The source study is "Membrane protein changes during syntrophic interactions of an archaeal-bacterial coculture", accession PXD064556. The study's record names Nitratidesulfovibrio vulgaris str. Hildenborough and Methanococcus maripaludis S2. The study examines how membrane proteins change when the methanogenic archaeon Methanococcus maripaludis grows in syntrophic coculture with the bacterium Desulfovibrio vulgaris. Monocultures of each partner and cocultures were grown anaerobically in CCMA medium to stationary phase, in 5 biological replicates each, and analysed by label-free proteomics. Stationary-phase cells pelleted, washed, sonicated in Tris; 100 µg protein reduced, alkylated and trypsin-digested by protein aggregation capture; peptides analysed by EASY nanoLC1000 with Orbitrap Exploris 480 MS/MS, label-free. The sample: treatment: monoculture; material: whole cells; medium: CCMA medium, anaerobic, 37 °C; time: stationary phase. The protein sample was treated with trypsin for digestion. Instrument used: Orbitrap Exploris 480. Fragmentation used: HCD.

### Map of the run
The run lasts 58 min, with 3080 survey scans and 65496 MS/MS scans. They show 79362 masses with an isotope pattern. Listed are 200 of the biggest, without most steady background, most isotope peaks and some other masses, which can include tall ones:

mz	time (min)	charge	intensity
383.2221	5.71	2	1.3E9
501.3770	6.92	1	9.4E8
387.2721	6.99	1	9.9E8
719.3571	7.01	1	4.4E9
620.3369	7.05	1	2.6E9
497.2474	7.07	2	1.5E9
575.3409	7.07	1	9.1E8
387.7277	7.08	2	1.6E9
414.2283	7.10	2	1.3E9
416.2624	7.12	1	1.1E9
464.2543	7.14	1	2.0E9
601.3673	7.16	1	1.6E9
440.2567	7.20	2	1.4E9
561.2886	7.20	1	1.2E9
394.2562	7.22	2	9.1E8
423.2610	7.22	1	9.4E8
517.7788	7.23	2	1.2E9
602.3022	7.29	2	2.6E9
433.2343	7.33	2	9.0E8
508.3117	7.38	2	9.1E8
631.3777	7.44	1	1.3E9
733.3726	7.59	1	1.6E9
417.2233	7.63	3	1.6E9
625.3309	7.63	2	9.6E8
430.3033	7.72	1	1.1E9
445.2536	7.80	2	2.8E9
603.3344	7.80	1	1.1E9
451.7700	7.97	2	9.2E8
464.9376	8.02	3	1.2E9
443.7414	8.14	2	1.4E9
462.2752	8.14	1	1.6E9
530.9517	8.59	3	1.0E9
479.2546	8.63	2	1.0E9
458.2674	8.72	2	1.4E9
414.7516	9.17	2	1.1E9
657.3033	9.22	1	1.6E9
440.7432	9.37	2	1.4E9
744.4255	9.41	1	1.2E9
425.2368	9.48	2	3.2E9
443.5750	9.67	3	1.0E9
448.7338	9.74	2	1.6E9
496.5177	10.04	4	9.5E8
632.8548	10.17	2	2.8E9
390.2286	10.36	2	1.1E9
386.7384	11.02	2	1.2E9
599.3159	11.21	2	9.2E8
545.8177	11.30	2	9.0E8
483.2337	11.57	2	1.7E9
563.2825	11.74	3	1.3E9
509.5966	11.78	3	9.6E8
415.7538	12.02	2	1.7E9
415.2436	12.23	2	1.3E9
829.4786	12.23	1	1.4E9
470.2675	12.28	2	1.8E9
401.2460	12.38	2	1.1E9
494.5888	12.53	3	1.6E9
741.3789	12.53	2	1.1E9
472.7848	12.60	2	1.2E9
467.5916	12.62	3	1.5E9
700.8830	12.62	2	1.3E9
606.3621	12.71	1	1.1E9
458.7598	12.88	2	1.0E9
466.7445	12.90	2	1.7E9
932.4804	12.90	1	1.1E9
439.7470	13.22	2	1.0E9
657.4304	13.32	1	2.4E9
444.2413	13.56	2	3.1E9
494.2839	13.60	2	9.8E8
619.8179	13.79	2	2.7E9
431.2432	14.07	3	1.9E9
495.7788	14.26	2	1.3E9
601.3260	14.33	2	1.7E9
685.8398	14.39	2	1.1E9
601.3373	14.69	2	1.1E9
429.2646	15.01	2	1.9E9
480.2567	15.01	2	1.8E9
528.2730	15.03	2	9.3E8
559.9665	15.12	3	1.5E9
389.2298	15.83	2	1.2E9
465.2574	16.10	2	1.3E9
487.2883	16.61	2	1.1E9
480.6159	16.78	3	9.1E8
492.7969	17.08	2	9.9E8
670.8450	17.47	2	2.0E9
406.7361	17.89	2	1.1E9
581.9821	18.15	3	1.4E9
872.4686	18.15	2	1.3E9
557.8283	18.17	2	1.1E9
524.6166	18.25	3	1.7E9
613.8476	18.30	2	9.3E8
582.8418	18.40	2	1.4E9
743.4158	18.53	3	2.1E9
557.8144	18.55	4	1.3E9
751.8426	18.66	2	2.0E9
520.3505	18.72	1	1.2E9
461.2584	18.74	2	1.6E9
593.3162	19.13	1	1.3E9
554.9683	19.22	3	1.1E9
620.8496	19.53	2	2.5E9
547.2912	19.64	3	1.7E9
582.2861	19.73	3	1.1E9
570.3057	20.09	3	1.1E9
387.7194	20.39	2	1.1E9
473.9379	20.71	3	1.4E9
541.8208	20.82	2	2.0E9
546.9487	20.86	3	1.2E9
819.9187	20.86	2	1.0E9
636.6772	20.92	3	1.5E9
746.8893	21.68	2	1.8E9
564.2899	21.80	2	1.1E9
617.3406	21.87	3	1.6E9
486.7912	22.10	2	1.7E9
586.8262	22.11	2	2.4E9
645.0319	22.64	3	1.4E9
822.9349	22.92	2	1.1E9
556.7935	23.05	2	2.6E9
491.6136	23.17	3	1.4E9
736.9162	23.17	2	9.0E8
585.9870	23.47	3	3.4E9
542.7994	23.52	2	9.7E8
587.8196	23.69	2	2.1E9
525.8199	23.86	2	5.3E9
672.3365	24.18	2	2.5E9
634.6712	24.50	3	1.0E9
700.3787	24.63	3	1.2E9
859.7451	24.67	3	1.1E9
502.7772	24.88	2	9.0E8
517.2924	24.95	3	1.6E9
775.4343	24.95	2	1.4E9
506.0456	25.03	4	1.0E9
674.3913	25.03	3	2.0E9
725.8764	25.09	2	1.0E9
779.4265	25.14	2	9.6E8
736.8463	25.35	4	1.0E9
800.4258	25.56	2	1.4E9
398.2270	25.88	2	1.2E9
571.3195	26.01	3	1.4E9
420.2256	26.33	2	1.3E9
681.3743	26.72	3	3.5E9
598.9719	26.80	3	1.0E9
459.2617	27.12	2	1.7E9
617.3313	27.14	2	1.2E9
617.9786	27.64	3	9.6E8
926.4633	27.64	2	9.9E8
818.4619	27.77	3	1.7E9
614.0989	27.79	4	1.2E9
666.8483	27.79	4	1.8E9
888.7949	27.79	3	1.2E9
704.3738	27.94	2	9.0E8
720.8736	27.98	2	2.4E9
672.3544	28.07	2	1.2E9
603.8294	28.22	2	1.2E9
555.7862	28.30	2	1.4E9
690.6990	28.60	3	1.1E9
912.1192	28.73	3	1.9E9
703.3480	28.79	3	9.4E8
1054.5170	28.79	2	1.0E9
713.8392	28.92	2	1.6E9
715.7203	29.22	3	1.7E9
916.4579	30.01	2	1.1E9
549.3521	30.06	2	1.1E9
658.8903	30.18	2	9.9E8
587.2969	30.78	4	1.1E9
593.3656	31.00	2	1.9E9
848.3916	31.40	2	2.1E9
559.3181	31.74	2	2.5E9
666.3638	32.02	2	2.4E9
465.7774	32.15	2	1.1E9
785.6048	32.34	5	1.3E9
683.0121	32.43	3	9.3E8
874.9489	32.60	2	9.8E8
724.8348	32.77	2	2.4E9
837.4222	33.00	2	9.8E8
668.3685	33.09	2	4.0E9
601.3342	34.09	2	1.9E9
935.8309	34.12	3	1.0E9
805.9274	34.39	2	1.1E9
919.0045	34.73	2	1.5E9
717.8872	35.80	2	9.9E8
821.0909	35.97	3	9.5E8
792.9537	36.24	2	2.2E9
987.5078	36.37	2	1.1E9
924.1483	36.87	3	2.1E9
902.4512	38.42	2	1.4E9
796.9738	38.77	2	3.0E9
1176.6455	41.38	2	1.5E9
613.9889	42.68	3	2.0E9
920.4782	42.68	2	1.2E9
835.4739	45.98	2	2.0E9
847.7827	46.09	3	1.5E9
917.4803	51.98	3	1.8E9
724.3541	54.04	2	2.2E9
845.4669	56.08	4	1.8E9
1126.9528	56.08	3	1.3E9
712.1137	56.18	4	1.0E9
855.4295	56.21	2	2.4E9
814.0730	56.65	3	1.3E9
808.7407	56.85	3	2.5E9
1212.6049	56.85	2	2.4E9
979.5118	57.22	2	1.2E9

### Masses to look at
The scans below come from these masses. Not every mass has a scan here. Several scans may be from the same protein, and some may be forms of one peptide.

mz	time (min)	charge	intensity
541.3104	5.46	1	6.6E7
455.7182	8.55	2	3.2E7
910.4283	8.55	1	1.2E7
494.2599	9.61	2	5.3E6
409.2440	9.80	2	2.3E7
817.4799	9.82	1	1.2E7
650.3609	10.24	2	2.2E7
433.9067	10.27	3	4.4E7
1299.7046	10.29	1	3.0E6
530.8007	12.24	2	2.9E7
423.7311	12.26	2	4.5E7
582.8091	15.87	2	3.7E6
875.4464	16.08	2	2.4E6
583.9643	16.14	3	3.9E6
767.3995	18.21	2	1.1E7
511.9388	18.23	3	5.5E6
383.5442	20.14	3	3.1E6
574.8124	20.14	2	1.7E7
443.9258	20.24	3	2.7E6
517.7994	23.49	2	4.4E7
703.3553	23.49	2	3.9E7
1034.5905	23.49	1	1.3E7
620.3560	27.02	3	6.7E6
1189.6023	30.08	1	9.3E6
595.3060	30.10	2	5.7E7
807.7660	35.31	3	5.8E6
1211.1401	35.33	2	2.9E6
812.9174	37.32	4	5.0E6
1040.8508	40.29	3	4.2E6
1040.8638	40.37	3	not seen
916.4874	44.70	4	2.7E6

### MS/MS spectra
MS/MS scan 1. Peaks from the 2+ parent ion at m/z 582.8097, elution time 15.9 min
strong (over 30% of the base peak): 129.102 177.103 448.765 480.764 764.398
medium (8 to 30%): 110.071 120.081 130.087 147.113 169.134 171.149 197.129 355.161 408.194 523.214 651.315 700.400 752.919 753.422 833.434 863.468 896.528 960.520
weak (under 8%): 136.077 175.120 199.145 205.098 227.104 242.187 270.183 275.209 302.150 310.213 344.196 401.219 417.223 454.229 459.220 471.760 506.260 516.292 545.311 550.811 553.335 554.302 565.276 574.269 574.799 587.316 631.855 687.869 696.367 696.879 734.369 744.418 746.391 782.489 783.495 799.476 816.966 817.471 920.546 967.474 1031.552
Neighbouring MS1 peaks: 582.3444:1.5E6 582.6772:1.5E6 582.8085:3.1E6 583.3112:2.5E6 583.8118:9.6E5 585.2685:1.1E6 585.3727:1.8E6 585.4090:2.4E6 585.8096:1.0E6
Interpretation: GFPVIKDGGM(ox)K
Confidence: 99%
Other possibilities: none
Fragment ions:
  147.113 y1 +K
  408.194 y4 +GGM(ox)
  523.214 y5 +D
  651.315 y6 +K
  764.398 y7 +I
  863.468 y8 +V
  960.520 y9 +P
  480.764 y9^2+
  554.302 y10^2+ +F
  205.098 b2 +GF
  302.150 b3 +P
  401.219 b4 +V
  129.102 y1-H2O
  130.087 y1-NH3
  344.196 y4-CH4SO
  459.220 y5-CH4SO
  587.316 y6-CH4SO
  700.400 y7-CH4SO
  746.391 y7-H2O
  896.528 y9-CH4SO
  448.765 y9-CH4SO^2+
  471.760 y9-H2O^2+
  177.103 a2
  550.811 parent-CH4SO^2+
  169.134 internal PV-CO
  197.129 internal PV
  242.187 internal IK
  310.213 internal PVI
  553.335 internal PVIKD
  120.081 immonium F

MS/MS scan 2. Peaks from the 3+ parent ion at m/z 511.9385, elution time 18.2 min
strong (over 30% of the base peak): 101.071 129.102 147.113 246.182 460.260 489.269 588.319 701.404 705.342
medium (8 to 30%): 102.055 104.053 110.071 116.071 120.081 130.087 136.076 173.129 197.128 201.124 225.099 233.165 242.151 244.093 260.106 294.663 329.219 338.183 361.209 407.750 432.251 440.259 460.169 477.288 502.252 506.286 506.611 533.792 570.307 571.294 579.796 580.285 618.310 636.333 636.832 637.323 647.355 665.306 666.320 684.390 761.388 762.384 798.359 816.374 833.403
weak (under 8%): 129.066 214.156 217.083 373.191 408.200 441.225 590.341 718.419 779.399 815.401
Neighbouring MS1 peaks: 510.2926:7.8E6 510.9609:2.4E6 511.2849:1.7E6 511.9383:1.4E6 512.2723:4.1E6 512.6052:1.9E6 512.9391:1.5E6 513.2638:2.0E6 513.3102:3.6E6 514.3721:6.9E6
Interpretation: KSLMQLQSEGADVK
Confidence: 99%
Other possibilities: none
Fragment ions:
  147.113 y1 +K
  246.182 y2 +V
  361.209 y3 +D
  489.269 y5 +GA
  618.310 y6 +E
  705.342 y7 +S
  833.403 y8 +Q
  329.219 b3 +KSL
  460.260 b4 +M
  588.319 b5 +Q
  294.663 b5^2+
  701.404 b6 +L
  129.102 y1-H2O
  130.087 y1-NH3
  816.374 y8-NH3
  408.200 y8-H2O^2+
  570.307 b5-H2O
  571.294 b5-NH3
  129.066 internal GA
  173.129 internal SL-CO
  201.124 internal SL
  214.156 internal QL-CO
  217.083 internal SE
  242.151 internal QL
  244.093 internal GAD
  260.106 internal MQ
  373.191 internal LMQ
  101.071 immonium Q
  102.055 immonium E
  104.053 immonium M

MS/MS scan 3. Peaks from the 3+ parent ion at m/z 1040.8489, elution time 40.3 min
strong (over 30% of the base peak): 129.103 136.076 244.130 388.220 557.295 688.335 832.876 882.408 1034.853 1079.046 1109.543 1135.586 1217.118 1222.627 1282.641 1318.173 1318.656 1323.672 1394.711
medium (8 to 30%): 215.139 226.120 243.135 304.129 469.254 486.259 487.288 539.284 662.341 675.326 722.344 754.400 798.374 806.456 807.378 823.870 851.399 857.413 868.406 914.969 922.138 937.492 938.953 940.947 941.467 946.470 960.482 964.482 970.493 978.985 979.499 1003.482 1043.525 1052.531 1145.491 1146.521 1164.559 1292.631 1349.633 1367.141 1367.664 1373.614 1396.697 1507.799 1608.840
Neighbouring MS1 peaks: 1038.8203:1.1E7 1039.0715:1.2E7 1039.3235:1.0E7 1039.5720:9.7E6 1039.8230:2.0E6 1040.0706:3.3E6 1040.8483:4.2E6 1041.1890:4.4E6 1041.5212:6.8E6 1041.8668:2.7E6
Interpretation: EIDKAMYLAEQGYTIATLGDMYRVPGSK
Confidence: 90%
Other possibilities: none
Fragment ions:
  388.220 y4
  487.288 y5 +V
  806.456 y7 +YR
  937.492 y8 +M
  469.254 y8^2+
  1052.531 y9 +D
  1109.543 y10 +G
  1222.627 y11 +L
  1323.672 y12 +T
  662.341 y12^2+
  1394.711 y13 +A
  1507.799 y14 +I
  754.400 y14^2+
  1608.840 y15 +T
  914.969 y17^2+ +GY
  978.985 y18^2+ +Q
  1043.525 y19^2+ +E
  1079.046 y20^2+ +A
  1135.586 y21^2+ +L
  1217.118 y22^2+ +Y
  1282.641 y23^2+ +M
  1318.173 y24^2+ +A
  243.135 b2 +EI
  486.259 b4 +DK
  557.295 b5 +A
  688.335 b6 +M
  851.399 b7 +Y
  964.482 b8 +L
  1164.559 b10 +AE
  1292.631 b11 +Q
  1349.633 b12 +G
  675.326 b12^2+
  807.378 b14^2+ +YT
  129.103 y1-H2O
  970.493 y18-NH3^2+
  539.284 b5-H2O
  946.470 b8-H2O
  798.374 b14-H2O^2+
  940.947 b17-H2O^2+
  941.467 b17-NH3^2+
  215.139 a2
  1034.853 parent-H2O^3+
  244.130 internal DK
  136.076 immonium Y

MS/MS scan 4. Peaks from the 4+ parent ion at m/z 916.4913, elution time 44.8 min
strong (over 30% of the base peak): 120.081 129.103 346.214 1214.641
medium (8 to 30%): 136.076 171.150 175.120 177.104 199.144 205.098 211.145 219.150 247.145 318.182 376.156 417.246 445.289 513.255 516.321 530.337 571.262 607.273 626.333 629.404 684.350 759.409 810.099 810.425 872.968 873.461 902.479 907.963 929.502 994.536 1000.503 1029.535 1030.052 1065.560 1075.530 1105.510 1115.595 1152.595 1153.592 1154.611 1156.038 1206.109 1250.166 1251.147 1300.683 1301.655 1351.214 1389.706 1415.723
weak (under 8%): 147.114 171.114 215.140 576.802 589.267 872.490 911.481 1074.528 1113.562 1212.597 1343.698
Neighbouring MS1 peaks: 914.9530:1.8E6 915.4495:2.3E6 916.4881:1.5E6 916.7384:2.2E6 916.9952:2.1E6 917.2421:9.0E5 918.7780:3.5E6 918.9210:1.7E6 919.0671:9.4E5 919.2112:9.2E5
Interpretation: VVFVAIGFETTAPTTAAELLNKPENFYILNSHR
Confidence: 99%
Other possibilities: none
Fragment ions:
  175.120 y1 +R
  513.255 y4 +NSH
  626.333 y5 +L
  247.145 y6^3+ +I
  902.479 y7 +Y
  1389.706 y11
  759.409 y12^2+ +K
  872.968 y14^2+ +LN
  929.502 y15^2+ +L
  1029.535 y17^2+ +AE
  1115.595 y19^2+ +TA
  1214.641 y21^2+ +PT
  810.099 y21^3+
  1250.166 y22^2+ +A
  1300.683 y23^2+ +T
  1351.214 y24^2+ +T
  1415.723 y25^2+ +E
  199.144 b2 +VV
  346.214 b3 +F
  445.289 b4 +V
  516.321 b5 +A
  629.404 b6 +I
  1206.109 y21-NH3^2+
  171.150 a2
  171.114 internal VA
  177.104 internal GF-CO
  205.098 internal GF
  318.182 internal FVA
  120.081 immonium F
  136.076 immonium Y

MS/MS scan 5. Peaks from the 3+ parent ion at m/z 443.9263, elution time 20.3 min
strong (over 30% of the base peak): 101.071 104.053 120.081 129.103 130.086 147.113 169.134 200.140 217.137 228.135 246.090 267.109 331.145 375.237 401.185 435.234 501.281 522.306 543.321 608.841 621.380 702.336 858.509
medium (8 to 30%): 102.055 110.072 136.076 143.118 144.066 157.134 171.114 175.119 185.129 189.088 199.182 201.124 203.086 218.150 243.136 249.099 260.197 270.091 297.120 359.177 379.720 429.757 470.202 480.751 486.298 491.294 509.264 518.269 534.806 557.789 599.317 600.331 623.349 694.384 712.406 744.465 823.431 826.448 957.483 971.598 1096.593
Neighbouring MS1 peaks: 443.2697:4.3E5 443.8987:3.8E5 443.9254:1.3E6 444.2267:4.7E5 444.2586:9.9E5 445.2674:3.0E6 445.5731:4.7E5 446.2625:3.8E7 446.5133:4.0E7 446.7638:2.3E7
Interpretation: IMNINNKELIK
Confidence: 50%
Other possibilities: LMNINNKELIK, probability 50%
Mass alone cannot separate the I and L versions.
Fragment ions, assuming the first:
  147.113 y1 +K
  260.197 y2 +I
  744.465 y6
  858.509 y7 +N
  429.757 y7^2+
  971.598 y8 +I
  486.298 y8^2+
  543.321 y9^2+ +N
  608.841 y10^2+ +M
  359.177 b3 +IMN
  957.483 b8
  129.103 y1-H2O
  130.086 y1-NH3
  534.806 y9-NH3^2+
  600.331 y10-NH3^2+
  217.137 a2
  102.055 immonium E
  104.053 immonium M

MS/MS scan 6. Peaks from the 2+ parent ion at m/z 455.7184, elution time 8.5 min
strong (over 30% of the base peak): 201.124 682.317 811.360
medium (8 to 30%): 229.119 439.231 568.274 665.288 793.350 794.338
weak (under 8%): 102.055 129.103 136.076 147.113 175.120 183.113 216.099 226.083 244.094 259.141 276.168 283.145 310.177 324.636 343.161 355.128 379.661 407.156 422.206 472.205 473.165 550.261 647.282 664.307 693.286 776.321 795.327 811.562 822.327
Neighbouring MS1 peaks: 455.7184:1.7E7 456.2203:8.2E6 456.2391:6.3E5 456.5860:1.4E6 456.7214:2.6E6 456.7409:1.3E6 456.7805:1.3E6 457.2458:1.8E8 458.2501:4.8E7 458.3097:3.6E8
Interpretation: VENEYTR
Confidence: 99%
Other possibilities: none
Fragment ions:
  175.120 y1 +R
  276.168 y2 +T
  439.231 y3 +Y
  568.274 y4 +E
  682.317 y5 +N
  811.360 y6 +E
  229.119 b2 +VE
  343.161 b3 +N
  472.205 b4 +E
  259.141 y2-NH3
  422.206 y3-NH3
  550.261 y4-H2O
  664.307 y5-H2O
  665.288 y5-NH3
  793.350 y6-H2O
  794.338 y6-NH3
  201.124 a2
  216.099 internal EN-CO
  226.083 internal EN-H2O
  244.094 internal EN
  407.156 internal NEY
  102.055 immonium E
  136.076 immonium Y

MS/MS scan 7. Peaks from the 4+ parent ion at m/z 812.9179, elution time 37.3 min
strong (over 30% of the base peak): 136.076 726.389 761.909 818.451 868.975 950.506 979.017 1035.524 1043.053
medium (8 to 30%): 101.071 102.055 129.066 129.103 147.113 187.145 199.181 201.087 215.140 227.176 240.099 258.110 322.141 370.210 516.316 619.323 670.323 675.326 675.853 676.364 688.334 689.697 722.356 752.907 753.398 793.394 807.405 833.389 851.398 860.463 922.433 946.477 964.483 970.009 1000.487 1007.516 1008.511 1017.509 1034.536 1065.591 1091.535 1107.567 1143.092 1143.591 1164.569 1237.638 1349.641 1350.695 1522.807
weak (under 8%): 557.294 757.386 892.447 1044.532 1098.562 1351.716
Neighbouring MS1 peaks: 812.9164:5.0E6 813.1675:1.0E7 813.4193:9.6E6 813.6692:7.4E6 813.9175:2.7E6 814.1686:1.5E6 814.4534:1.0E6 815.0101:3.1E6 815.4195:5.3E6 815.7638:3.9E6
Relative to scan 3, this peptide measures about 128.12 Da heavier. Shared peaks include scan 3's b5, b6, b7, b8, b10, b12 and b12^2+. Moved by the same mass, divided by the ion's charge: that scan's y8 to 1065.591 (y9 here), y10 to 1237.638 (y11 here), y12^2+ to 726.389 (y13^2+ here), y13 to 1522.807 (y14 here), y14^2+ to 818.451 (y15^2+ here).
Interpretation: EIDKAMYLAEQGYTIATLGDMYRVPGSKK
Confidence: 99%
Other possibilities: none
Fragment ions:
  147.113 y1 +K
  516.316 y5
  1065.591 y9
  1237.638 y11 +GD
  619.323 y11^2+
  726.389 y13^2+ +TL
  1522.807 y14 +A
  761.909 y14^2+
  818.451 y15^2+ +I
  868.975 y16^2+ +T
  950.506 y17^2+ +Y
  979.017 y18^2+ +G
  1043.053 y19^2+ +Q
  1107.567 y20^2+ +E
  1143.092 y21^2+ +A
  557.294 b5
  688.334 b6 +M
  851.398 b7 +Y
  964.483 b8 +L
  1035.524 b9 +A
  1164.569 b10 +E
  1349.641 b12 +QG
  675.326 b12^2+
  129.103 y1-H2O
  752.907 y14-H2O^2+
  753.398 y14-NH3^2+
  860.463 y16-NH3^2+
  970.009 y18-H2O^2+
  1034.536 y19-NH3^2+
  1098.562 y20-H2O^2+
  670.323 b6-H2O
  833.389 b7-H2O
  946.477 b8-H2O
  1017.509 b9-H2O
  102.055 a1
  215.140 a2
  201.087 internal AE
  240.099 internal EQ-H2O
  258.110 internal EQ
  322.141 internal GYT
  370.210 internal PGSK
  101.071 immonium Q
  136.076 immonium Y
  1143.591 y21^2+ M+1

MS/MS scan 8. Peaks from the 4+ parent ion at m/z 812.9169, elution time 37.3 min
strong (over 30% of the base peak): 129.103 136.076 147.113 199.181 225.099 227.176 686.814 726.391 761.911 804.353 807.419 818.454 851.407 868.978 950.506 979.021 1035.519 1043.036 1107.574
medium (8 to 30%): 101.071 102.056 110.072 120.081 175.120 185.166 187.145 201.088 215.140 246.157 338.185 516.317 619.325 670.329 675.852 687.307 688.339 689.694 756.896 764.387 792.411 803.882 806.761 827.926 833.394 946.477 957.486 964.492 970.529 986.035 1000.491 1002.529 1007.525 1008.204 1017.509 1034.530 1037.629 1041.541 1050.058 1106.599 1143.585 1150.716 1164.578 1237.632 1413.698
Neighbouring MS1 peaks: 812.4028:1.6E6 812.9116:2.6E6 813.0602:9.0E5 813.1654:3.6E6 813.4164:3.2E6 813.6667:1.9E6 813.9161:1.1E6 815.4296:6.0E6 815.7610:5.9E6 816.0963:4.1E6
Same precursor as scan 7 and at about the same time. Recurring here: that scan's y11^2+, y13^2+, y14^2+, y15^2+, y16^2+, y17^2+, y18^2+ and y20^2+.
Interpretation: EIDKAMYLAEQGYTIATLGDMYRVPGSKK
Confidence: 99%
Other possibilities: none
Fragment ions:
  147.113 y1 +K
  516.317 y5
  1237.632 y11
  619.325 y11^2+
  726.391 y13^2+ +TL
  761.911 y14^2+ +A
  818.454 y15^2+ +I
  868.978 y16^2+ +T
  950.506 y17^2+ +Y
  979.021 y18^2+ +G
  1107.574 y20^2+ +EQ
  688.339 b6
  851.407 b7 +Y
  964.492 b8 +L
  1035.519 b9 +A
  1164.578 b10 +E
  129.103 y1-H2O
  1034.530 y19-NH3^2+
  670.329 b6-H2O
  833.394 b7-H2O
  946.477 b8-H2O
  1017.509 b9-H2O
  102.056 a1
  215.140 a2
  1007.525 a9
  201.088 internal AE
  101.071 immonium Q
  136.076 immonium Y

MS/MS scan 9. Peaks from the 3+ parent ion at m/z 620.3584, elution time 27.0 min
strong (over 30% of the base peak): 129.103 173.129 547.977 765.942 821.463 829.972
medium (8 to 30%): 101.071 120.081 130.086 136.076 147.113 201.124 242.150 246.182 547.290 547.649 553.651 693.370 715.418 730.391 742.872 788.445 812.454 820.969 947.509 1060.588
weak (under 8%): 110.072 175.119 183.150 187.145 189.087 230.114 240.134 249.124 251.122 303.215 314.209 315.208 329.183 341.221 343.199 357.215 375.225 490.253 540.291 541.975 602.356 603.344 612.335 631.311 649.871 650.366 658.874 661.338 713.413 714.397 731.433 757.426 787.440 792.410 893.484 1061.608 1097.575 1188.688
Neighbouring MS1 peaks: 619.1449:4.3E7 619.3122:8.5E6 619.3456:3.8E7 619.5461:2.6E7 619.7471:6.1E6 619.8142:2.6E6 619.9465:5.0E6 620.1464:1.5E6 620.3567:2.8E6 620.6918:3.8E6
Interpretation: SIQTIQKLSEKLDEVK
Confidence: 99%
Other possibilities: none
Fragment ions:
  147.113 y1 +K
  246.182 y2 +V
  375.225 y3 +E
  490.253 y4 +D
  731.433 y6 +KL
  947.509 y8 +SE
  1060.588 y9 +L
  1188.688 y10 +K
  658.874 y11^2+ +Q
  715.418 y12^2+ +I
  765.942 y13^2+ +T
  829.972 y14^2+ +Q
  553.651 y14^3+
  201.124 b2 +SI
  329.183 b3 +Q
  129.103 y1-H2O
  130.086 y1-NH3
  357.215 y3-H2O
  649.871 y11-H2O^2+
  650.366 y11-NH3^2+
  757.426 y13-NH3^2+
  820.969 y14-H2O^2+
  821.463 y14-NH3^2+
  173.129 a2
  230.114 internal QT
  242.150 internal IQ
  343.199 internal IQT
  101.071 immonium Q

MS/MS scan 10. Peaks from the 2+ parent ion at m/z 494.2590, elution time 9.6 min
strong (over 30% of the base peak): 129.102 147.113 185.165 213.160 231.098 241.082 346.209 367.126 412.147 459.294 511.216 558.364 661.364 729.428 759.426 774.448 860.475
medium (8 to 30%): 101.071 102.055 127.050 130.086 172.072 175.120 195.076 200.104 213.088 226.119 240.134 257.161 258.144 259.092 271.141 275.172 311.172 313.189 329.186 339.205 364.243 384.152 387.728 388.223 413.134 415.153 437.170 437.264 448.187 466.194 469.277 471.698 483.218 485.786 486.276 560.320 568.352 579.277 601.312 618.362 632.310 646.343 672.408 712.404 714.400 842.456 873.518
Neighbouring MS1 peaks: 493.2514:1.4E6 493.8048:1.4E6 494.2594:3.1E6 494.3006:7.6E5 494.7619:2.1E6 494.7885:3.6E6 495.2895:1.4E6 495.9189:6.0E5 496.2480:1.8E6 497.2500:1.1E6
Interpretation: EEGNVIAQK
Confidence: 99%
Other possibilities: none
Fragment ions:
  147.113 y1 +K
  275.172 y2 +Q
  346.209 y3 +A
  459.294 y4 +I
  558.364 y5 +V
  672.408 y6 +N
  729.428 y7 +G
  259.092 b2 +EE
  129.102 y1-H2O
  130.086 y1-NH3
  257.161 y2-H2O
  258.144 y2-NH3
  329.186 y3-NH3
  712.404 y7-NH3
  241.082 b2-H2O
  412.147 b4-H2O
  413.134 b4-NH3
  511.216 b5-H2O
  102.055 a1
  231.098 a2
  172.072 internal GN
  185.165 internal VI-CO
  200.104 internal AQ
  213.160 internal VI
  271.141 internal GNV
  313.189 internal IAQ
  101.071 immonium Q

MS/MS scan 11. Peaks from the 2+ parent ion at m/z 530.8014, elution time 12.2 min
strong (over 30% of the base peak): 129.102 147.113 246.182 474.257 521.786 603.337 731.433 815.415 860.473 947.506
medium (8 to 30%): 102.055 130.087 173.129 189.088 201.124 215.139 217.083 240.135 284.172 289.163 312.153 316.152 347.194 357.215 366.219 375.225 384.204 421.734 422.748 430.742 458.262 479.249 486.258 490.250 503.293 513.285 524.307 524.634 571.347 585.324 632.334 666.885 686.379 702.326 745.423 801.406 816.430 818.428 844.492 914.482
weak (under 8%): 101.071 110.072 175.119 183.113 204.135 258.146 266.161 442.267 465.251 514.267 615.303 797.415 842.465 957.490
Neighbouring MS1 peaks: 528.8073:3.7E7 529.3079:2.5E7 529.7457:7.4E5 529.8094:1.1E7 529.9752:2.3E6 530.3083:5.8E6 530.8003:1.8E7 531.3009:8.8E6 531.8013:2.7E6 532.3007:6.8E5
Compared with scan 9, this peptide measures about 798.47 Da lighter. Shared peaks include that scan's y1, y2, y3, y4, y6 and y8. Shifted by that mass, divided by the ion's charge: that scan's y14^2+ to 430.742 (y7^2+ here).
Interpretation: LSEKLDEVK
Confidence: 99%
Other possibilities: none
Fragment ions:
  147.113 y1 +K
  246.182 y2 +V
  375.225 y3 +E
  490.250 y4 +D
  603.337 y5 +L
  731.433 y6 +K
  366.219 y6^2+
  860.473 y7 +E
  430.742 y7^2+
  947.506 y8 +S
  474.257 y8^2+
  201.124 b2 +LS
  458.262 b4 +EK
  571.347 b5 +L
  686.379 b6 +D
  815.415 b7 +E
  914.482 b8 +V
  129.102 y1-H2O
  130.087 y1-NH3
  357.215 y3-H2O
  585.324 y5-H2O
  842.465 y7-H2O
  421.734 y7-H2O^2+
  465.251 y8-H2O^2+
  183.113 b2-H2O
  312.153 b3-H2O
  173.129 a2
  189.088 internal SE-CO
  217.083 internal SE
  240.135 internal EK-H2O
  258.146 internal EK
  486.258 internal EKLD
  102.055 immonium E

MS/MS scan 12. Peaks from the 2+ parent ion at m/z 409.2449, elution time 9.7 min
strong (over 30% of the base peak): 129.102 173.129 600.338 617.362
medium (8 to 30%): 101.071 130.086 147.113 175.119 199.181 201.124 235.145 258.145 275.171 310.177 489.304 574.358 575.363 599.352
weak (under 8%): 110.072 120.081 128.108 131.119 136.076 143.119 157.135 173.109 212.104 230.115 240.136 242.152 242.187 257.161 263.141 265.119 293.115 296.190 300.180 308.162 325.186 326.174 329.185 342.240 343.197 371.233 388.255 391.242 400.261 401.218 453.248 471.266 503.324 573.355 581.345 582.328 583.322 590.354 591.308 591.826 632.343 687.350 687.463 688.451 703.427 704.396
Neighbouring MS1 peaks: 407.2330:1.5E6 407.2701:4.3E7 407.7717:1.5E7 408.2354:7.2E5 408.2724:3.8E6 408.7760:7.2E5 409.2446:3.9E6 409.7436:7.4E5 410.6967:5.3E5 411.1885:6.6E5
Against scan 9, the neutral mass is about 1041.58 Da lighter. Recurring here: that scan's b2, b3 and y1.
Interpretation: SIQTIQK
Confidence: 99%
Other possibilities: none
Fragment ions:
  147.113 y1 +K
  275.171 y2 +Q
  388.255 y3 +I
  489.304 y4 +T
  617.362 y5 +Q
  201.124 b2 +SI
  329.185 b3 +Q
  129.102 y1-H2O
  130.086 y1-NH3
  257.161 y2-H2O
  258.145 y2-NH3
  371.233 y3-NH3
  599.352 y5-H2O
  600.338 y5-NH3
  300.180 y5-H2O^2+
  173.129 a2
  212.104 internal QT-H2O
  230.115 internal QT
  242.152 internal IQ
  325.186 internal IQT-H2O
  343.197 internal IQT
  101.071 immonium Q

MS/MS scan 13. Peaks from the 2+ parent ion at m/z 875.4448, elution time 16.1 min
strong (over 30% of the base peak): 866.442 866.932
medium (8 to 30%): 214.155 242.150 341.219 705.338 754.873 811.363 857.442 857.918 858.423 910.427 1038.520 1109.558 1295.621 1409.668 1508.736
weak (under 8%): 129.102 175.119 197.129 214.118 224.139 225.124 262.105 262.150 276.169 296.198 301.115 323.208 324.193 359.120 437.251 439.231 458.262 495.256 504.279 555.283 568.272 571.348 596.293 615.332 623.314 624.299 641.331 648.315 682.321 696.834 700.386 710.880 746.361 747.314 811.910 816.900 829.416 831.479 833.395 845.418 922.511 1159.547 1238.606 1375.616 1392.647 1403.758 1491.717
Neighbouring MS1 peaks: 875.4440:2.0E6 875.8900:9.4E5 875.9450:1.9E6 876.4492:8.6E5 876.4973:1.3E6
Compared with scan 6, this peptide measures about 839.45 Da heavier. The peaks in common include that scan's y1, y2, y3, y4, y5 and y6.
Interpretation: QLVNGEAKVENEYTR
Confidence: 99%
Other possibilities: none
Fragment ions:
  175.119 y1 +R
  276.169 y2 +T
  439.231 y3 +Y
  568.272 y4 +E
  682.321 y5 +N
  811.363 y6 +E
  910.427 y7 +V
  1038.520 y8 +K
  1109.558 y9 +A
  555.283 y9^2+
  1238.606 y10 +E
  1295.621 y11 +G
  648.315 y11^2+
  1409.668 y12 +N
  705.338 y12^2+
  1508.736 y13 +V
  754.873 y13^2+
  242.150 b2 +QL
  341.219 b3 +V
  641.331 b6 +NGE
  1392.647 y12-NH3
  1491.717 y13-NH3
  746.361 y13-NH3^2+
  224.139 b2-H2O
  225.124 b2-NH3
  323.208 b3-H2O
  324.193 b3-NH3
  437.251 b4-H2O
  495.256 b5-NH3
  623.314 b6-H2O
  624.299 b6-NH3
  922.511 b9-NH3
  214.155 a2
  866.442 parent-H2O^2+
  866.932 parent-NH3^2+
  214.118 internal VN
  301.115 internal NGE

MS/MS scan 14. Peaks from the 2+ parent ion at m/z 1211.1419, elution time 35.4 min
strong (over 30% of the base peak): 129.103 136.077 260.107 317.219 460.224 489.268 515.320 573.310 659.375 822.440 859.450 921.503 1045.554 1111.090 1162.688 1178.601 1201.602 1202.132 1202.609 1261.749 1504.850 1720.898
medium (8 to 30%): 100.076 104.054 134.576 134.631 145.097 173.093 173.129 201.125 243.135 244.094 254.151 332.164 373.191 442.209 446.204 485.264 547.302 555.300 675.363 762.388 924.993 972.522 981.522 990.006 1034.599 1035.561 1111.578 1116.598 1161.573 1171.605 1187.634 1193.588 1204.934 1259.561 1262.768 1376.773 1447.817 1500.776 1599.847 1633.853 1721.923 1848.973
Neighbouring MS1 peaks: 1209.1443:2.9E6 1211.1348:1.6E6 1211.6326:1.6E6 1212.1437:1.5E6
Interpretation: SLMQLQSEGADVKIVYGIGDAVK
Confidence: 99%
Other possibilities: none
Fragment ions:
  317.219 y3 +AVK
  489.268 y5 +GD
  659.375 y7 +GI
  822.440 y8 +Y
  921.503 y9 +V
  1034.599 y10 +I
  1162.688 y11 +K
  1261.749 y12 +V
  1376.773 y13 +D
  1447.817 y14 +A
  1504.850 y15 +G
  1633.853 y16 +E
  1720.898 y17 +S
  1848.973 y18 +Q
  924.993 y18^2+
  981.522 y19^2+ +L
  1045.554 y20^2+ +Q
  1111.090 y21^2+ +M
  201.125 b2 +SL
  332.164 b3 +M
  460.224 b4 +Q
  573.310 b5 +L
  1500.776 b14
  1599.847 b15 +V
  129.103 y1-H2O
  972.522 y19-H2O^2+
  442.209 b4-H2O
  555.300 b5-H2O
  173.129 a2
  1202.132 parent-H2O^2+
  1202.609 parent-NH3^2+
  244.094 internal GAD
  260.107 internal MQ
  373.191 internal LMQ
  104.054 immonium M
  136.077 immonium Y

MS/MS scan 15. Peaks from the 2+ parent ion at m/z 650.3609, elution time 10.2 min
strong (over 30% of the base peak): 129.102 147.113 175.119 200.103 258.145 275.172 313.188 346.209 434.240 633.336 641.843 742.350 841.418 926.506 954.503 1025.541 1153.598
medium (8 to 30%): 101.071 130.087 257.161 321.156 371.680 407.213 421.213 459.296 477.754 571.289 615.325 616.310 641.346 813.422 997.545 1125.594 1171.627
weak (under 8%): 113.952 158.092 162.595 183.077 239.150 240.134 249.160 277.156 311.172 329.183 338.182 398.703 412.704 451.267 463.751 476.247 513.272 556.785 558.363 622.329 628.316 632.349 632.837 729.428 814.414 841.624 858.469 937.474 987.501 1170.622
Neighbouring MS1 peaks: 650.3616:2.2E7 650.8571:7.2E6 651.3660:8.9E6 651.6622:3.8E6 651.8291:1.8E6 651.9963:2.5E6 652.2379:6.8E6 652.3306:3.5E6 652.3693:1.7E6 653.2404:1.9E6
Compared with scan 10, the neutral mass is about 312.20 Da heavier. The peaks in common include that scan's y1, y2, y3, y4, y5 and y7. Shifted by that mass: scan 10's b2 to 571.289 (b5 here).
Interpretation: GVREEGNVIAQK
Confidence: 99%
Other possibilities: none
Fragment ions:
  147.113 y1 +K
  275.172 y2 +Q
  346.209 y3 +A
  459.296 y4 +I
  558.363 y5 +V
  729.428 y7 +GN
  858.469 y8 +E
  571.289 b5
  742.350 b7 +GN
  371.680 b7^2+
  841.418 b8 +V
  421.213 b8^2+
  954.503 b9 +I
  477.754 b9^2+
  1025.541 b10 +A
  513.272 b10^2+
  1153.598 b11 +Q
  130.087 y1-NH3
  257.161 y2-H2O
  258.145 y2-NH3
  329.183 y3-NH3
  1125.594 y10-H2O
  937.474 b9-NH3
  129.102 a2
  813.422 a8
  926.506 a9
  997.545 a10
  641.346 parent-H2O^2+
  641.843 parent-NH3^2+
  200.103 internal AQ
  313.188 internal IAQ
  101.071 immonium Q

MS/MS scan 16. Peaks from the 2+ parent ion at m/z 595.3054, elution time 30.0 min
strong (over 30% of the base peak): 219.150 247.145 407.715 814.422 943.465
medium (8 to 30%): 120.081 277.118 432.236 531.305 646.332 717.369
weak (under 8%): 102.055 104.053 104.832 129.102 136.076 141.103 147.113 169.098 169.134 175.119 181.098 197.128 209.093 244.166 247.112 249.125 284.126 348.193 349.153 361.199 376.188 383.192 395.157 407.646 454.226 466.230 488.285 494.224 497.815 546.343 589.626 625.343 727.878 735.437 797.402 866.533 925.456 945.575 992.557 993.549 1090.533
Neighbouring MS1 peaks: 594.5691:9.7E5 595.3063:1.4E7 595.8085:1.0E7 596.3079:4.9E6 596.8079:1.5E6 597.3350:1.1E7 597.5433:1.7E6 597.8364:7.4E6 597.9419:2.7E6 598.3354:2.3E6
Interpretation: VFEPADVAWR
Confidence: 99%
Other possibilities: none
Fragment ions:
  175.119 y1 +R
  361.199 y2 +W
  432.236 y3 +A
  531.305 y4 +V
  646.332 y5 +D
  717.369 y6 +A
  814.422 y7 +P
  407.715 y7^2+
  943.465 y8 +E
  1090.533 y9 +F
  247.145 b2 +VF
  376.188 b3 +E
  797.402 y7-NH3
  925.456 y8-H2O
  219.150 a2
  348.193 a3
  141.103 internal PA-CO
  169.098 internal PA
  249.125 internal FE-CO
  277.118 internal FE
  284.126 internal PAD
  383.192 internal PADV
  102.055 immonium E
  120.081 immonium F

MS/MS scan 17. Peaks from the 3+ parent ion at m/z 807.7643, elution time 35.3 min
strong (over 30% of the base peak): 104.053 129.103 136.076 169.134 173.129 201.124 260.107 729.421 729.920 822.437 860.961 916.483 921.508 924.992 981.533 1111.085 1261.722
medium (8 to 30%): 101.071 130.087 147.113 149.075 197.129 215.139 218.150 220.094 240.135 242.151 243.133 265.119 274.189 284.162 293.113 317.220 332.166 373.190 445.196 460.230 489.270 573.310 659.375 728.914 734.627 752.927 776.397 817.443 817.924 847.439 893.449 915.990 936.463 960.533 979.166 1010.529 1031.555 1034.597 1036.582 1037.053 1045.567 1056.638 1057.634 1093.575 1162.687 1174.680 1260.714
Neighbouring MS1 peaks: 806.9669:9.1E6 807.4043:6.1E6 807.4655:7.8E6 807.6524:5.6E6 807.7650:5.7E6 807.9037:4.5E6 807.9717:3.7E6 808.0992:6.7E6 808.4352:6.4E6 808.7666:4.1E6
Same neutral mass as scan 14, in a different charge state and at about the same time. Recurring here: scan 14's y8, y9, y10, y11, y18^2+, y19^2+, y20^2+ and y21^2+.
Interpretation: SLMQLQSEGADVKIVYGIGDAVK
Confidence: 99%
Other possibilities: none
Fragment ions:
  147.113 y1 +K
  317.220 y3 +AV
  489.270 y5 +GD
  659.375 y7 +GI
  822.437 y8 +Y
  921.508 y9 +V
  1034.597 y10 +I
  1162.687 y11 +K
  752.927 y15^2+
  817.443 y16^2+ +E
  860.961 y17^2+ +S
  924.992 y18^2+ +Q
  981.533 y19^2+ +L
  1045.567 y20^2+ +Q
  1111.085 y21^2+ +M
  201.124 b2 +SL
  332.166 b3 +M
  460.230 b4 +Q
  573.310 b5 +L
  129.103 y1-H2O
  130.087 y1-NH3
  915.990 y18-H2O^2+
  916.483 y18-NH3^2+
  1037.053 y20-NH3^2+
  173.129 a2
  242.151 internal QL
  260.107 internal MQ
  373.190 internal LMQ
  101.071 immonium Q
  104.053 immonium M
  136.076 immonium Y

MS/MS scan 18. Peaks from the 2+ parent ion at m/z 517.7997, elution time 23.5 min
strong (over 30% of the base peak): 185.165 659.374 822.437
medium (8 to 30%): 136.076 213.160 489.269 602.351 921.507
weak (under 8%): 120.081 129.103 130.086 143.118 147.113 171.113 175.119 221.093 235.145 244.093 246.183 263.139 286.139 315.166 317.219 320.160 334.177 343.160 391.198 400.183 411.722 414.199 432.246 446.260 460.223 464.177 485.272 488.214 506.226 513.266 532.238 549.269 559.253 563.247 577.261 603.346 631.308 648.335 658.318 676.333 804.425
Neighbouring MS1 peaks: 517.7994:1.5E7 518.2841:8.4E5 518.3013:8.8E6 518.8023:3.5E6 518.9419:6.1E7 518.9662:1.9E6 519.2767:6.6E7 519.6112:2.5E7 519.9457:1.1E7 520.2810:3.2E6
Against scan 14, this peptide measures about 1386.68 Da lighter. The peaks in common include that scan's y3, y5, y7, y8 and y9. Shifted by that mass: that scan's b15 to 213.160 (b2 here).
Interpretation: IVYGIGDAVK
Confidence: 99%
Other possibilities: none
Fragment ions:
  147.113 y1 +K
  246.183 y2 +V
  317.219 y3 +A
  432.246 y4 +D
  489.269 y5 +G
  602.351 y6 +I
  659.374 y7 +G
  822.437 y8 +Y
  411.722 y8^2+
  921.507 y9 +V
  213.160 b2 +IV
  603.346 b6
  129.103 y1-H2O
  130.086 y1-NH3
  804.425 y8-H2O
  185.165 a2
  143.118 internal GI-CO
  171.113 internal GI
  221.093 internal YG
  235.145 internal VY-CO
  244.093 internal GDA
  263.139 internal VY
  286.139 internal IGD
  320.160 internal VYG
  334.177 internal YGI
  343.160 internal GIGD
  391.198 internal YGIG
  136.076 immonium Y

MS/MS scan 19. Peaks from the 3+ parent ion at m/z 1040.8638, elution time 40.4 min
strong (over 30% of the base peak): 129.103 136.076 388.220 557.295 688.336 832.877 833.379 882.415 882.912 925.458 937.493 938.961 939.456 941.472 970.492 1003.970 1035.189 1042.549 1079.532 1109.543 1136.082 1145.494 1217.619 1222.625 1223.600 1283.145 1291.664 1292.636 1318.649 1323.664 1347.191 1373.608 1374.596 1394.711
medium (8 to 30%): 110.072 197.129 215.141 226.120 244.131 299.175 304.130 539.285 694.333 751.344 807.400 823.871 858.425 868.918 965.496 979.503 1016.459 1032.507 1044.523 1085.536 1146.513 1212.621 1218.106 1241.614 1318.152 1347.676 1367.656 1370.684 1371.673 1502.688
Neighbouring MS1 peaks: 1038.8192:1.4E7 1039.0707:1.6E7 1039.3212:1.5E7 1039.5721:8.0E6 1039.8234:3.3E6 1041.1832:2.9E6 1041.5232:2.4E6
The same precursor as scan 3 and at about the same time. The peaks in common include that scan's b6, y4, y8, y10, y11, y12, y13 and y24^2+.
Interpretation: EIDKAMYLAEQGYTIATLGDMYRVPGSK
Confidence: 90%
Other possibilities: none
Fragment ions:
  388.220 y4
  937.493 y8
  1109.543 y10 +GD
  1222.625 y11 +L
  1323.664 y12 +T
  1394.711 y13 +A
  1318.152 y24^2+
  557.295 b5
  688.336 b6 +M
  129.103 y1-H2O
  970.492 y18-NH3^2+
  539.285 b5-H2O
  833.379 b7-H2O
  215.141 a2
  136.076 immonium Y
  1318.649 y24^2+ M+1

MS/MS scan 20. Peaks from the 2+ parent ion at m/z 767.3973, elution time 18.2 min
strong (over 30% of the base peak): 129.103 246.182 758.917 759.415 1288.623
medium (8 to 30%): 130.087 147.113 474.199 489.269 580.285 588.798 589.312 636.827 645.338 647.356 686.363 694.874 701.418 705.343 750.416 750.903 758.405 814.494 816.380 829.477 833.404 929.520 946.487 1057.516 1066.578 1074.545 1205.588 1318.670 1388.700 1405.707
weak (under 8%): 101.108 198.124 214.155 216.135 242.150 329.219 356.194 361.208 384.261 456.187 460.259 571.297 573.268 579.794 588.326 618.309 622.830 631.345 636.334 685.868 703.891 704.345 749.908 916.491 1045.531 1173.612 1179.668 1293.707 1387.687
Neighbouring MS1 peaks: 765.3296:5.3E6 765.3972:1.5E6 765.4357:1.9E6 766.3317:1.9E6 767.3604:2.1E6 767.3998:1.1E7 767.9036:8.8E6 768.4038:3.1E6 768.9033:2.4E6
The same neutral mass as scan 2, in a different charge state and at about the same time. Recurring here: that scan's b5, y1, y2, y3, y5, y6, y7 and y8.
Interpretation: KSLMQLQSEGADVK
Confidence: 90%
Other possibilities: none
Fragment ions:
  147.113 y1 +K
  246.182 y2 +V
  361.208 y3 +D
  489.269 y5 +GA
  618.309 y6 +E
  705.343 y7 +S
  833.404 y8 +Q
  946.487 y9 +L
  1074.545 y10 +Q
  1205.588 y11 +M
  1318.670 y12 +L
  1405.707 y13 +S
  216.135 b2 +KS
  329.219 b3 +L
  460.259 b4 +M
  588.326 b5 +Q
  916.491 b8 +LQS
  1045.531 b9 +E
  1173.612 b11 +GA
  1288.623 b12 +D
  1387.687 b13 +V
  129.103 y1-H2O
  130.087 y1-NH3
  816.380 y8-NH3
  1057.516 y10-NH3
  198.124 b2-H2O
  571.297 b5-NH3
  101.108 a1
  758.405 parent-H2O^2+
  214.155 internal QL-CO
  242.150 internal QL
  1388.700 b13 M+1

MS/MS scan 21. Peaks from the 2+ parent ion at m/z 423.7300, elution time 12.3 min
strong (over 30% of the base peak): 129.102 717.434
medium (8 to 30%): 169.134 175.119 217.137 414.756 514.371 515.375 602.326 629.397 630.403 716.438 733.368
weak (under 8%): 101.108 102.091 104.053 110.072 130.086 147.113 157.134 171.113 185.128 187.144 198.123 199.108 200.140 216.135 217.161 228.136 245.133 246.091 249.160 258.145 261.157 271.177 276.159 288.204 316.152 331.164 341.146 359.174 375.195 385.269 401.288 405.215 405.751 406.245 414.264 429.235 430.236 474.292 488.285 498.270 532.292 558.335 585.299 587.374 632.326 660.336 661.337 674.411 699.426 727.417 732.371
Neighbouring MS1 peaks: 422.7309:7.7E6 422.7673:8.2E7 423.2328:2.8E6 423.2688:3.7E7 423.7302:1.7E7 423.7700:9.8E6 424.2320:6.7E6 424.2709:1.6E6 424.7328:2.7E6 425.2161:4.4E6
Interpretation: IMNINNK
Confidence: 50%
Other possibilities: LMNINNK, probability 50%
Mass alone cannot separate the I and L versions.
Fragment ions, assuming the first:
  147.113 y1 +K
  261.157 y2 +N
  375.195 y3 +N
  488.285 y4 +I
  602.326 y5 +N
  733.368 y6 +M
  245.133 b2 +IM
  359.174 b3 +N
  129.102 y1-H2O
  130.086 y1-NH3
  585.299 y5-NH3
  217.137 a2
  101.108 immonium K
  104.053 immonium M

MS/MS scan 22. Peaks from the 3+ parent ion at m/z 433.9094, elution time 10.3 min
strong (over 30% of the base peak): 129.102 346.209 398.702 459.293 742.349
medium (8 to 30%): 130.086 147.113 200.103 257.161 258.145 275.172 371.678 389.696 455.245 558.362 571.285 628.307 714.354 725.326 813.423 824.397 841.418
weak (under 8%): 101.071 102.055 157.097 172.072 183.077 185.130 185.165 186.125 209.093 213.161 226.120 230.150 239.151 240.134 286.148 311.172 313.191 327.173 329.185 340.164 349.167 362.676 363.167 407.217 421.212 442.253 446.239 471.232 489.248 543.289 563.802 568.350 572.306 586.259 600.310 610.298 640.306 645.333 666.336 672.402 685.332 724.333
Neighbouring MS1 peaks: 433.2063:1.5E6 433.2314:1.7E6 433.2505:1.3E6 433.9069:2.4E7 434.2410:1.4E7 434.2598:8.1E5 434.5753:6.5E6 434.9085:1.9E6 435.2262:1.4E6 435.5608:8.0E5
The same neutral mass as scan 15, in a different charge state and at about the same time. Shared peaks include scan 15's b7^2+, b8, b8^2+, y1, y2, y3, y4 and y5.
Interpretation: GVREEGNVIAQK
Confidence: 99%
Other possibilities: none
Fragment ions:
  147.113 y1 +K
  275.172 y2 +Q
  346.209 y3 +A
  459.293 y4 +I
  230.150 y4^2+
  558.362 y5 +V
  672.402 y6 +N
  572.306 y10^2+
  157.097 b2 +GV
  571.285 b5 +REE
  286.148 b5^2+
  628.307 b6 +G
  742.349 b7 +N
  371.678 b7^2+
  841.418 b8 +V
  421.212 b8^2+
  130.086 y1-NH3
  257.161 y2-H2O
  258.145 y2-NH3
  329.185 y3-NH3
  563.802 y10-NH3^2+
  610.298 b6-H2O
  724.333 b7-H2O
  725.326 b7-NH3
  362.676 b7-H2O^2+
  363.167 b7-NH3^2+
  824.397 b8-NH3
  129.102 a2
  543.289 a5
  600.310 a6
  714.354 a7
  813.423 a8
  172.072 internal GN
  185.130 internal IA
  185.165 internal VI-CO
  200.103 internal AQ
  213.161 internal VI
  101.071 immonium Q
  102.055 immonium E

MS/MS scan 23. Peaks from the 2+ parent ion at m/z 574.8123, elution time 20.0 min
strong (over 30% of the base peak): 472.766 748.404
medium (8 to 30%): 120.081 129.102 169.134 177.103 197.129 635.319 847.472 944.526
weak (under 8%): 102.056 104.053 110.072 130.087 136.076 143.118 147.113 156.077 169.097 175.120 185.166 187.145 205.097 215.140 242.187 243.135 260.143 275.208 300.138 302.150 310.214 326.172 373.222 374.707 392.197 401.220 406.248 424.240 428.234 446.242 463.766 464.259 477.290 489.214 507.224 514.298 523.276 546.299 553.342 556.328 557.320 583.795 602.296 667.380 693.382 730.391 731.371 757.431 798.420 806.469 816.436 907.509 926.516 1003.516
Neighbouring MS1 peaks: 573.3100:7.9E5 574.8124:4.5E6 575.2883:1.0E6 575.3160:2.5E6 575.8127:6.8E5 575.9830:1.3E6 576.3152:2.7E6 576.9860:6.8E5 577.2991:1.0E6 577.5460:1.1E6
Compared with scan 1, this peptide measures about 15.99 Da lighter. The peaks in common include that scan's b2, b3, b4 and y1. Moved by the same mass: scan 1's y4 to 392.197, y5 to 507.224, y6 to 635.319, y7 to 748.404, y8 to 847.472.
Interpretation: GFPVIKDGGMK
Confidence: 99%
Other possibilities: none
Fragment ions:
  147.113 y1 +K
  392.197 y4 +GGM
  507.224 y5 +D
  635.319 y6 +K
  748.404 y7 +I
  374.707 y7^2+
  847.472 y8 +V
  424.240 y8^2+
  944.526 y9 +P
  472.766 y9^2+
  546.299 y10^2+ +F
  205.097 b2 +GF
  302.150 b3 +P
  401.220 b4 +V
  514.298 b5 +I
  757.431 b7 +KD
  129.102 y1-H2O
  130.087 y1-NH3
  260.143 y2-H2O
  489.214 y5-H2O
  730.391 y7-H2O
  731.371 y7-NH3
  926.516 y9-H2O
  463.766 y9-H2O^2+
  177.103 a2
  373.222 a4
  169.134 internal PV-CO
  197.129 internal PV
  242.187 internal IK
  310.214 internal PVI
  104.053 immonium M
  120.081 immonium F

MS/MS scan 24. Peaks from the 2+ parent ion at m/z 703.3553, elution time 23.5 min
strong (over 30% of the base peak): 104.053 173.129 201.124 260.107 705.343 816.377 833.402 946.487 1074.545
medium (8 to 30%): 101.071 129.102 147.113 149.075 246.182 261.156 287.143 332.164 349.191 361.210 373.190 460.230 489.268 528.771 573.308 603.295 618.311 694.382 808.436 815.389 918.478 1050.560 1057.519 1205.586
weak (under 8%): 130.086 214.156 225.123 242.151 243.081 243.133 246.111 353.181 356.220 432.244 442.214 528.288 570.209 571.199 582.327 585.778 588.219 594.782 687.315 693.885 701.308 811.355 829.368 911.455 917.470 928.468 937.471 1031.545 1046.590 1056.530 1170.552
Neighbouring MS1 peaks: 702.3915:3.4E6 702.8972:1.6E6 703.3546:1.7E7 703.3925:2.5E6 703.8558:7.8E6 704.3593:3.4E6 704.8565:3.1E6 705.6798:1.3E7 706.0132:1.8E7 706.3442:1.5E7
Compared with scan 20, this peptide measures about 128.08 Da lighter. Shared peaks include scan 20's y3, y5, y6, y7, y8, y9, y10 and y11.
Interpretation: SLMQLQSEGADVK
Confidence: 99%
Other possibilities: none
Fragment ions:
  147.113 y1 +K
  246.182 y2 +V
  361.210 y3 +D
  432.244 y4 +A
  489.268 y5 +G
  618.311 y6 +E
  705.343 y7 +S
  833.402 y8 +Q
  946.487 y9 +L
  1074.545 y10 +Q
  1205.586 y11 +M
  603.295 y11^2+
  201.124 b2 +SL
  332.164 b3 +M
  573.308 b5 +QL
  129.102 y1-H2O
  130.086 y1-NH3
  815.389 y8-H2O
  816.377 y8-NH3
  928.468 y9-H2O
  1056.530 y10-H2O
  1057.519 y10-NH3
  528.771 y10-H2O^2+
  594.782 y11-NH3^2+
  442.214 b4-H2O
  173.129 a2
  214.156 internal QL-CO
  242.151 internal QL
  260.107 internal MQ
  373.190 internal LMQ
  101.071 immonium Q
  104.053 immonium M

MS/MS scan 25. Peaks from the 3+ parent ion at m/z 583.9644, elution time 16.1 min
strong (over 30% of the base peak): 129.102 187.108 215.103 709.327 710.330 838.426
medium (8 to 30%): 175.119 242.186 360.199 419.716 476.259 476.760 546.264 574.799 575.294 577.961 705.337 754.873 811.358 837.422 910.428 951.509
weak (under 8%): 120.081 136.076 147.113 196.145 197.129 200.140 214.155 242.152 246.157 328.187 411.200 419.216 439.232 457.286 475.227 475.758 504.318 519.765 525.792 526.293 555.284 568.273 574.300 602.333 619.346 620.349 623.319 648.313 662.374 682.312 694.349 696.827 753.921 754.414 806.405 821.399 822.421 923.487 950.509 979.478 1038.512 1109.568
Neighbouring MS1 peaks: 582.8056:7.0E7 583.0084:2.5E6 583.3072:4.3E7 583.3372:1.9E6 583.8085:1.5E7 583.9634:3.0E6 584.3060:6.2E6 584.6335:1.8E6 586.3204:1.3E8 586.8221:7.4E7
The same neutral mass as scan 13, in a different charge state and at about the same time. The peaks in common include that scan's y5, y6, y7, y9, y9^2+, y11^2+, y12^2+ and y13^2+.
Interpretation: QLVNGEAKVENEYTR
Confidence: 99%
Other possibilities: none
Fragment ions:
  175.119 y1 +R
  439.232 y3 +YT
  568.273 y4 +E
  682.312 y5 +N
  811.358 y6 +E
  910.428 y7 +V
  519.765 y8^2+ +K
  1109.568 y9 +A
  555.284 y9^2+
  648.313 y11^2+ +GE
  705.337 y12^2+ +N
  754.873 y13^2+ +V
  242.152 b2 +QL
  696.827 y12-NH3^2+
  623.319 b6-H2O
  694.349 b7-H2O
  214.155 a2
  577.961 parent-H2O^3+
  136.076 immonium Y
Likely interfering peptide: DVLKYADNAR, charge 2, m/z 582.81; its peaks: b2 215.103, y2 246.157, b3 328.187, y3 360.199, y4 475.227, y5 546.264, b5 619.346, y6 709.327, y7 837.422, y8 950.509

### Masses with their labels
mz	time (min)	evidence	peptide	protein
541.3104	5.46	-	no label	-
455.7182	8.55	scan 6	VENEYTR	hypD
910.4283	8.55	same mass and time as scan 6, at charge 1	VENEYTR	hypD
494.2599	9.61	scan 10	EEGNVIAQK	hypD
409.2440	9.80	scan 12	SIQTIQK	hypD
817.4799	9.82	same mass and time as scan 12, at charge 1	SIQTIQK	hypD
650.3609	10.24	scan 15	GVREEGNVIAQK	hypD
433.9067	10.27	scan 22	GVREEGNVIAQK	hypD
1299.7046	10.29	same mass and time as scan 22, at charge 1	GVREEGNVIAQK	hypD
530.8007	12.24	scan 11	LSEKLDEVK	hypD
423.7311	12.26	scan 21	IMNINNK (I or L uncertain)	hypD
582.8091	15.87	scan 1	GFPVIKDGGM(ox)K	hypD
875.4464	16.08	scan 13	QLVNGEAKVENEYTR	hypD
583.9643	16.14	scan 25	QLVNGEAKVENEYTR	hypD
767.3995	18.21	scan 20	KSLMQLQSEGADVK	hypD
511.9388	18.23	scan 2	KSLMQLQSEGADVK	hypD
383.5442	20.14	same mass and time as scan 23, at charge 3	GFPVIKDGGMK	hypD
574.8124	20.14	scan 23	GFPVIKDGGMK	hypD
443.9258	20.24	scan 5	IMNINNKELIK (I or L uncertain)	hypD
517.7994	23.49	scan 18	IVYGIGDAVK	hypD
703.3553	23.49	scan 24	SLMQLQSEGADVK	hypD
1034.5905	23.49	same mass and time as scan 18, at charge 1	IVYGIGDAVK	hypD
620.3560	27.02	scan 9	SIQTIQKLSEKLDEVK	hypD
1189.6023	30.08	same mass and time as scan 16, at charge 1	VFEPADVAWR	hypD
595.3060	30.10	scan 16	VFEPADVAWR	hypD
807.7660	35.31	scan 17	SLMQLQSEGADVKIVYGIGDAVK	hypD
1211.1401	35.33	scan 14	SLMQLQSEGADVKIVYGIGDAVK	hypD
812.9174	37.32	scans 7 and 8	EIDKAMYLAEQGYTIATLGDMYRVPGSKK	hypD
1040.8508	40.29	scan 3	EIDKAMYLAEQGYTIATLGDMYRVPGSK	hypD
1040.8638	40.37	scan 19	EIDKAMYLAEQGYTIATLGDMYRVPGSK	hypD
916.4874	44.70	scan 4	VVFVAIGFETTAPTTAAELLNKPENFYILNSHR	hypD

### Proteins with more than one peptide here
- Scans 1, 2, 3, 4, 5, 6, 7, 8, 9, 10, 11, 12, 13, 14, 15, 16, 17, 18, 19, 20, 21, 22, 23, 24 and 25: 18 peptides of Hydrogenase expression/formation protein (hypD, Q6M0I1). These scans cover residues 5-15, 17-32, 74-125, 134-166, 233-259 and 264-284 of its 360 residues.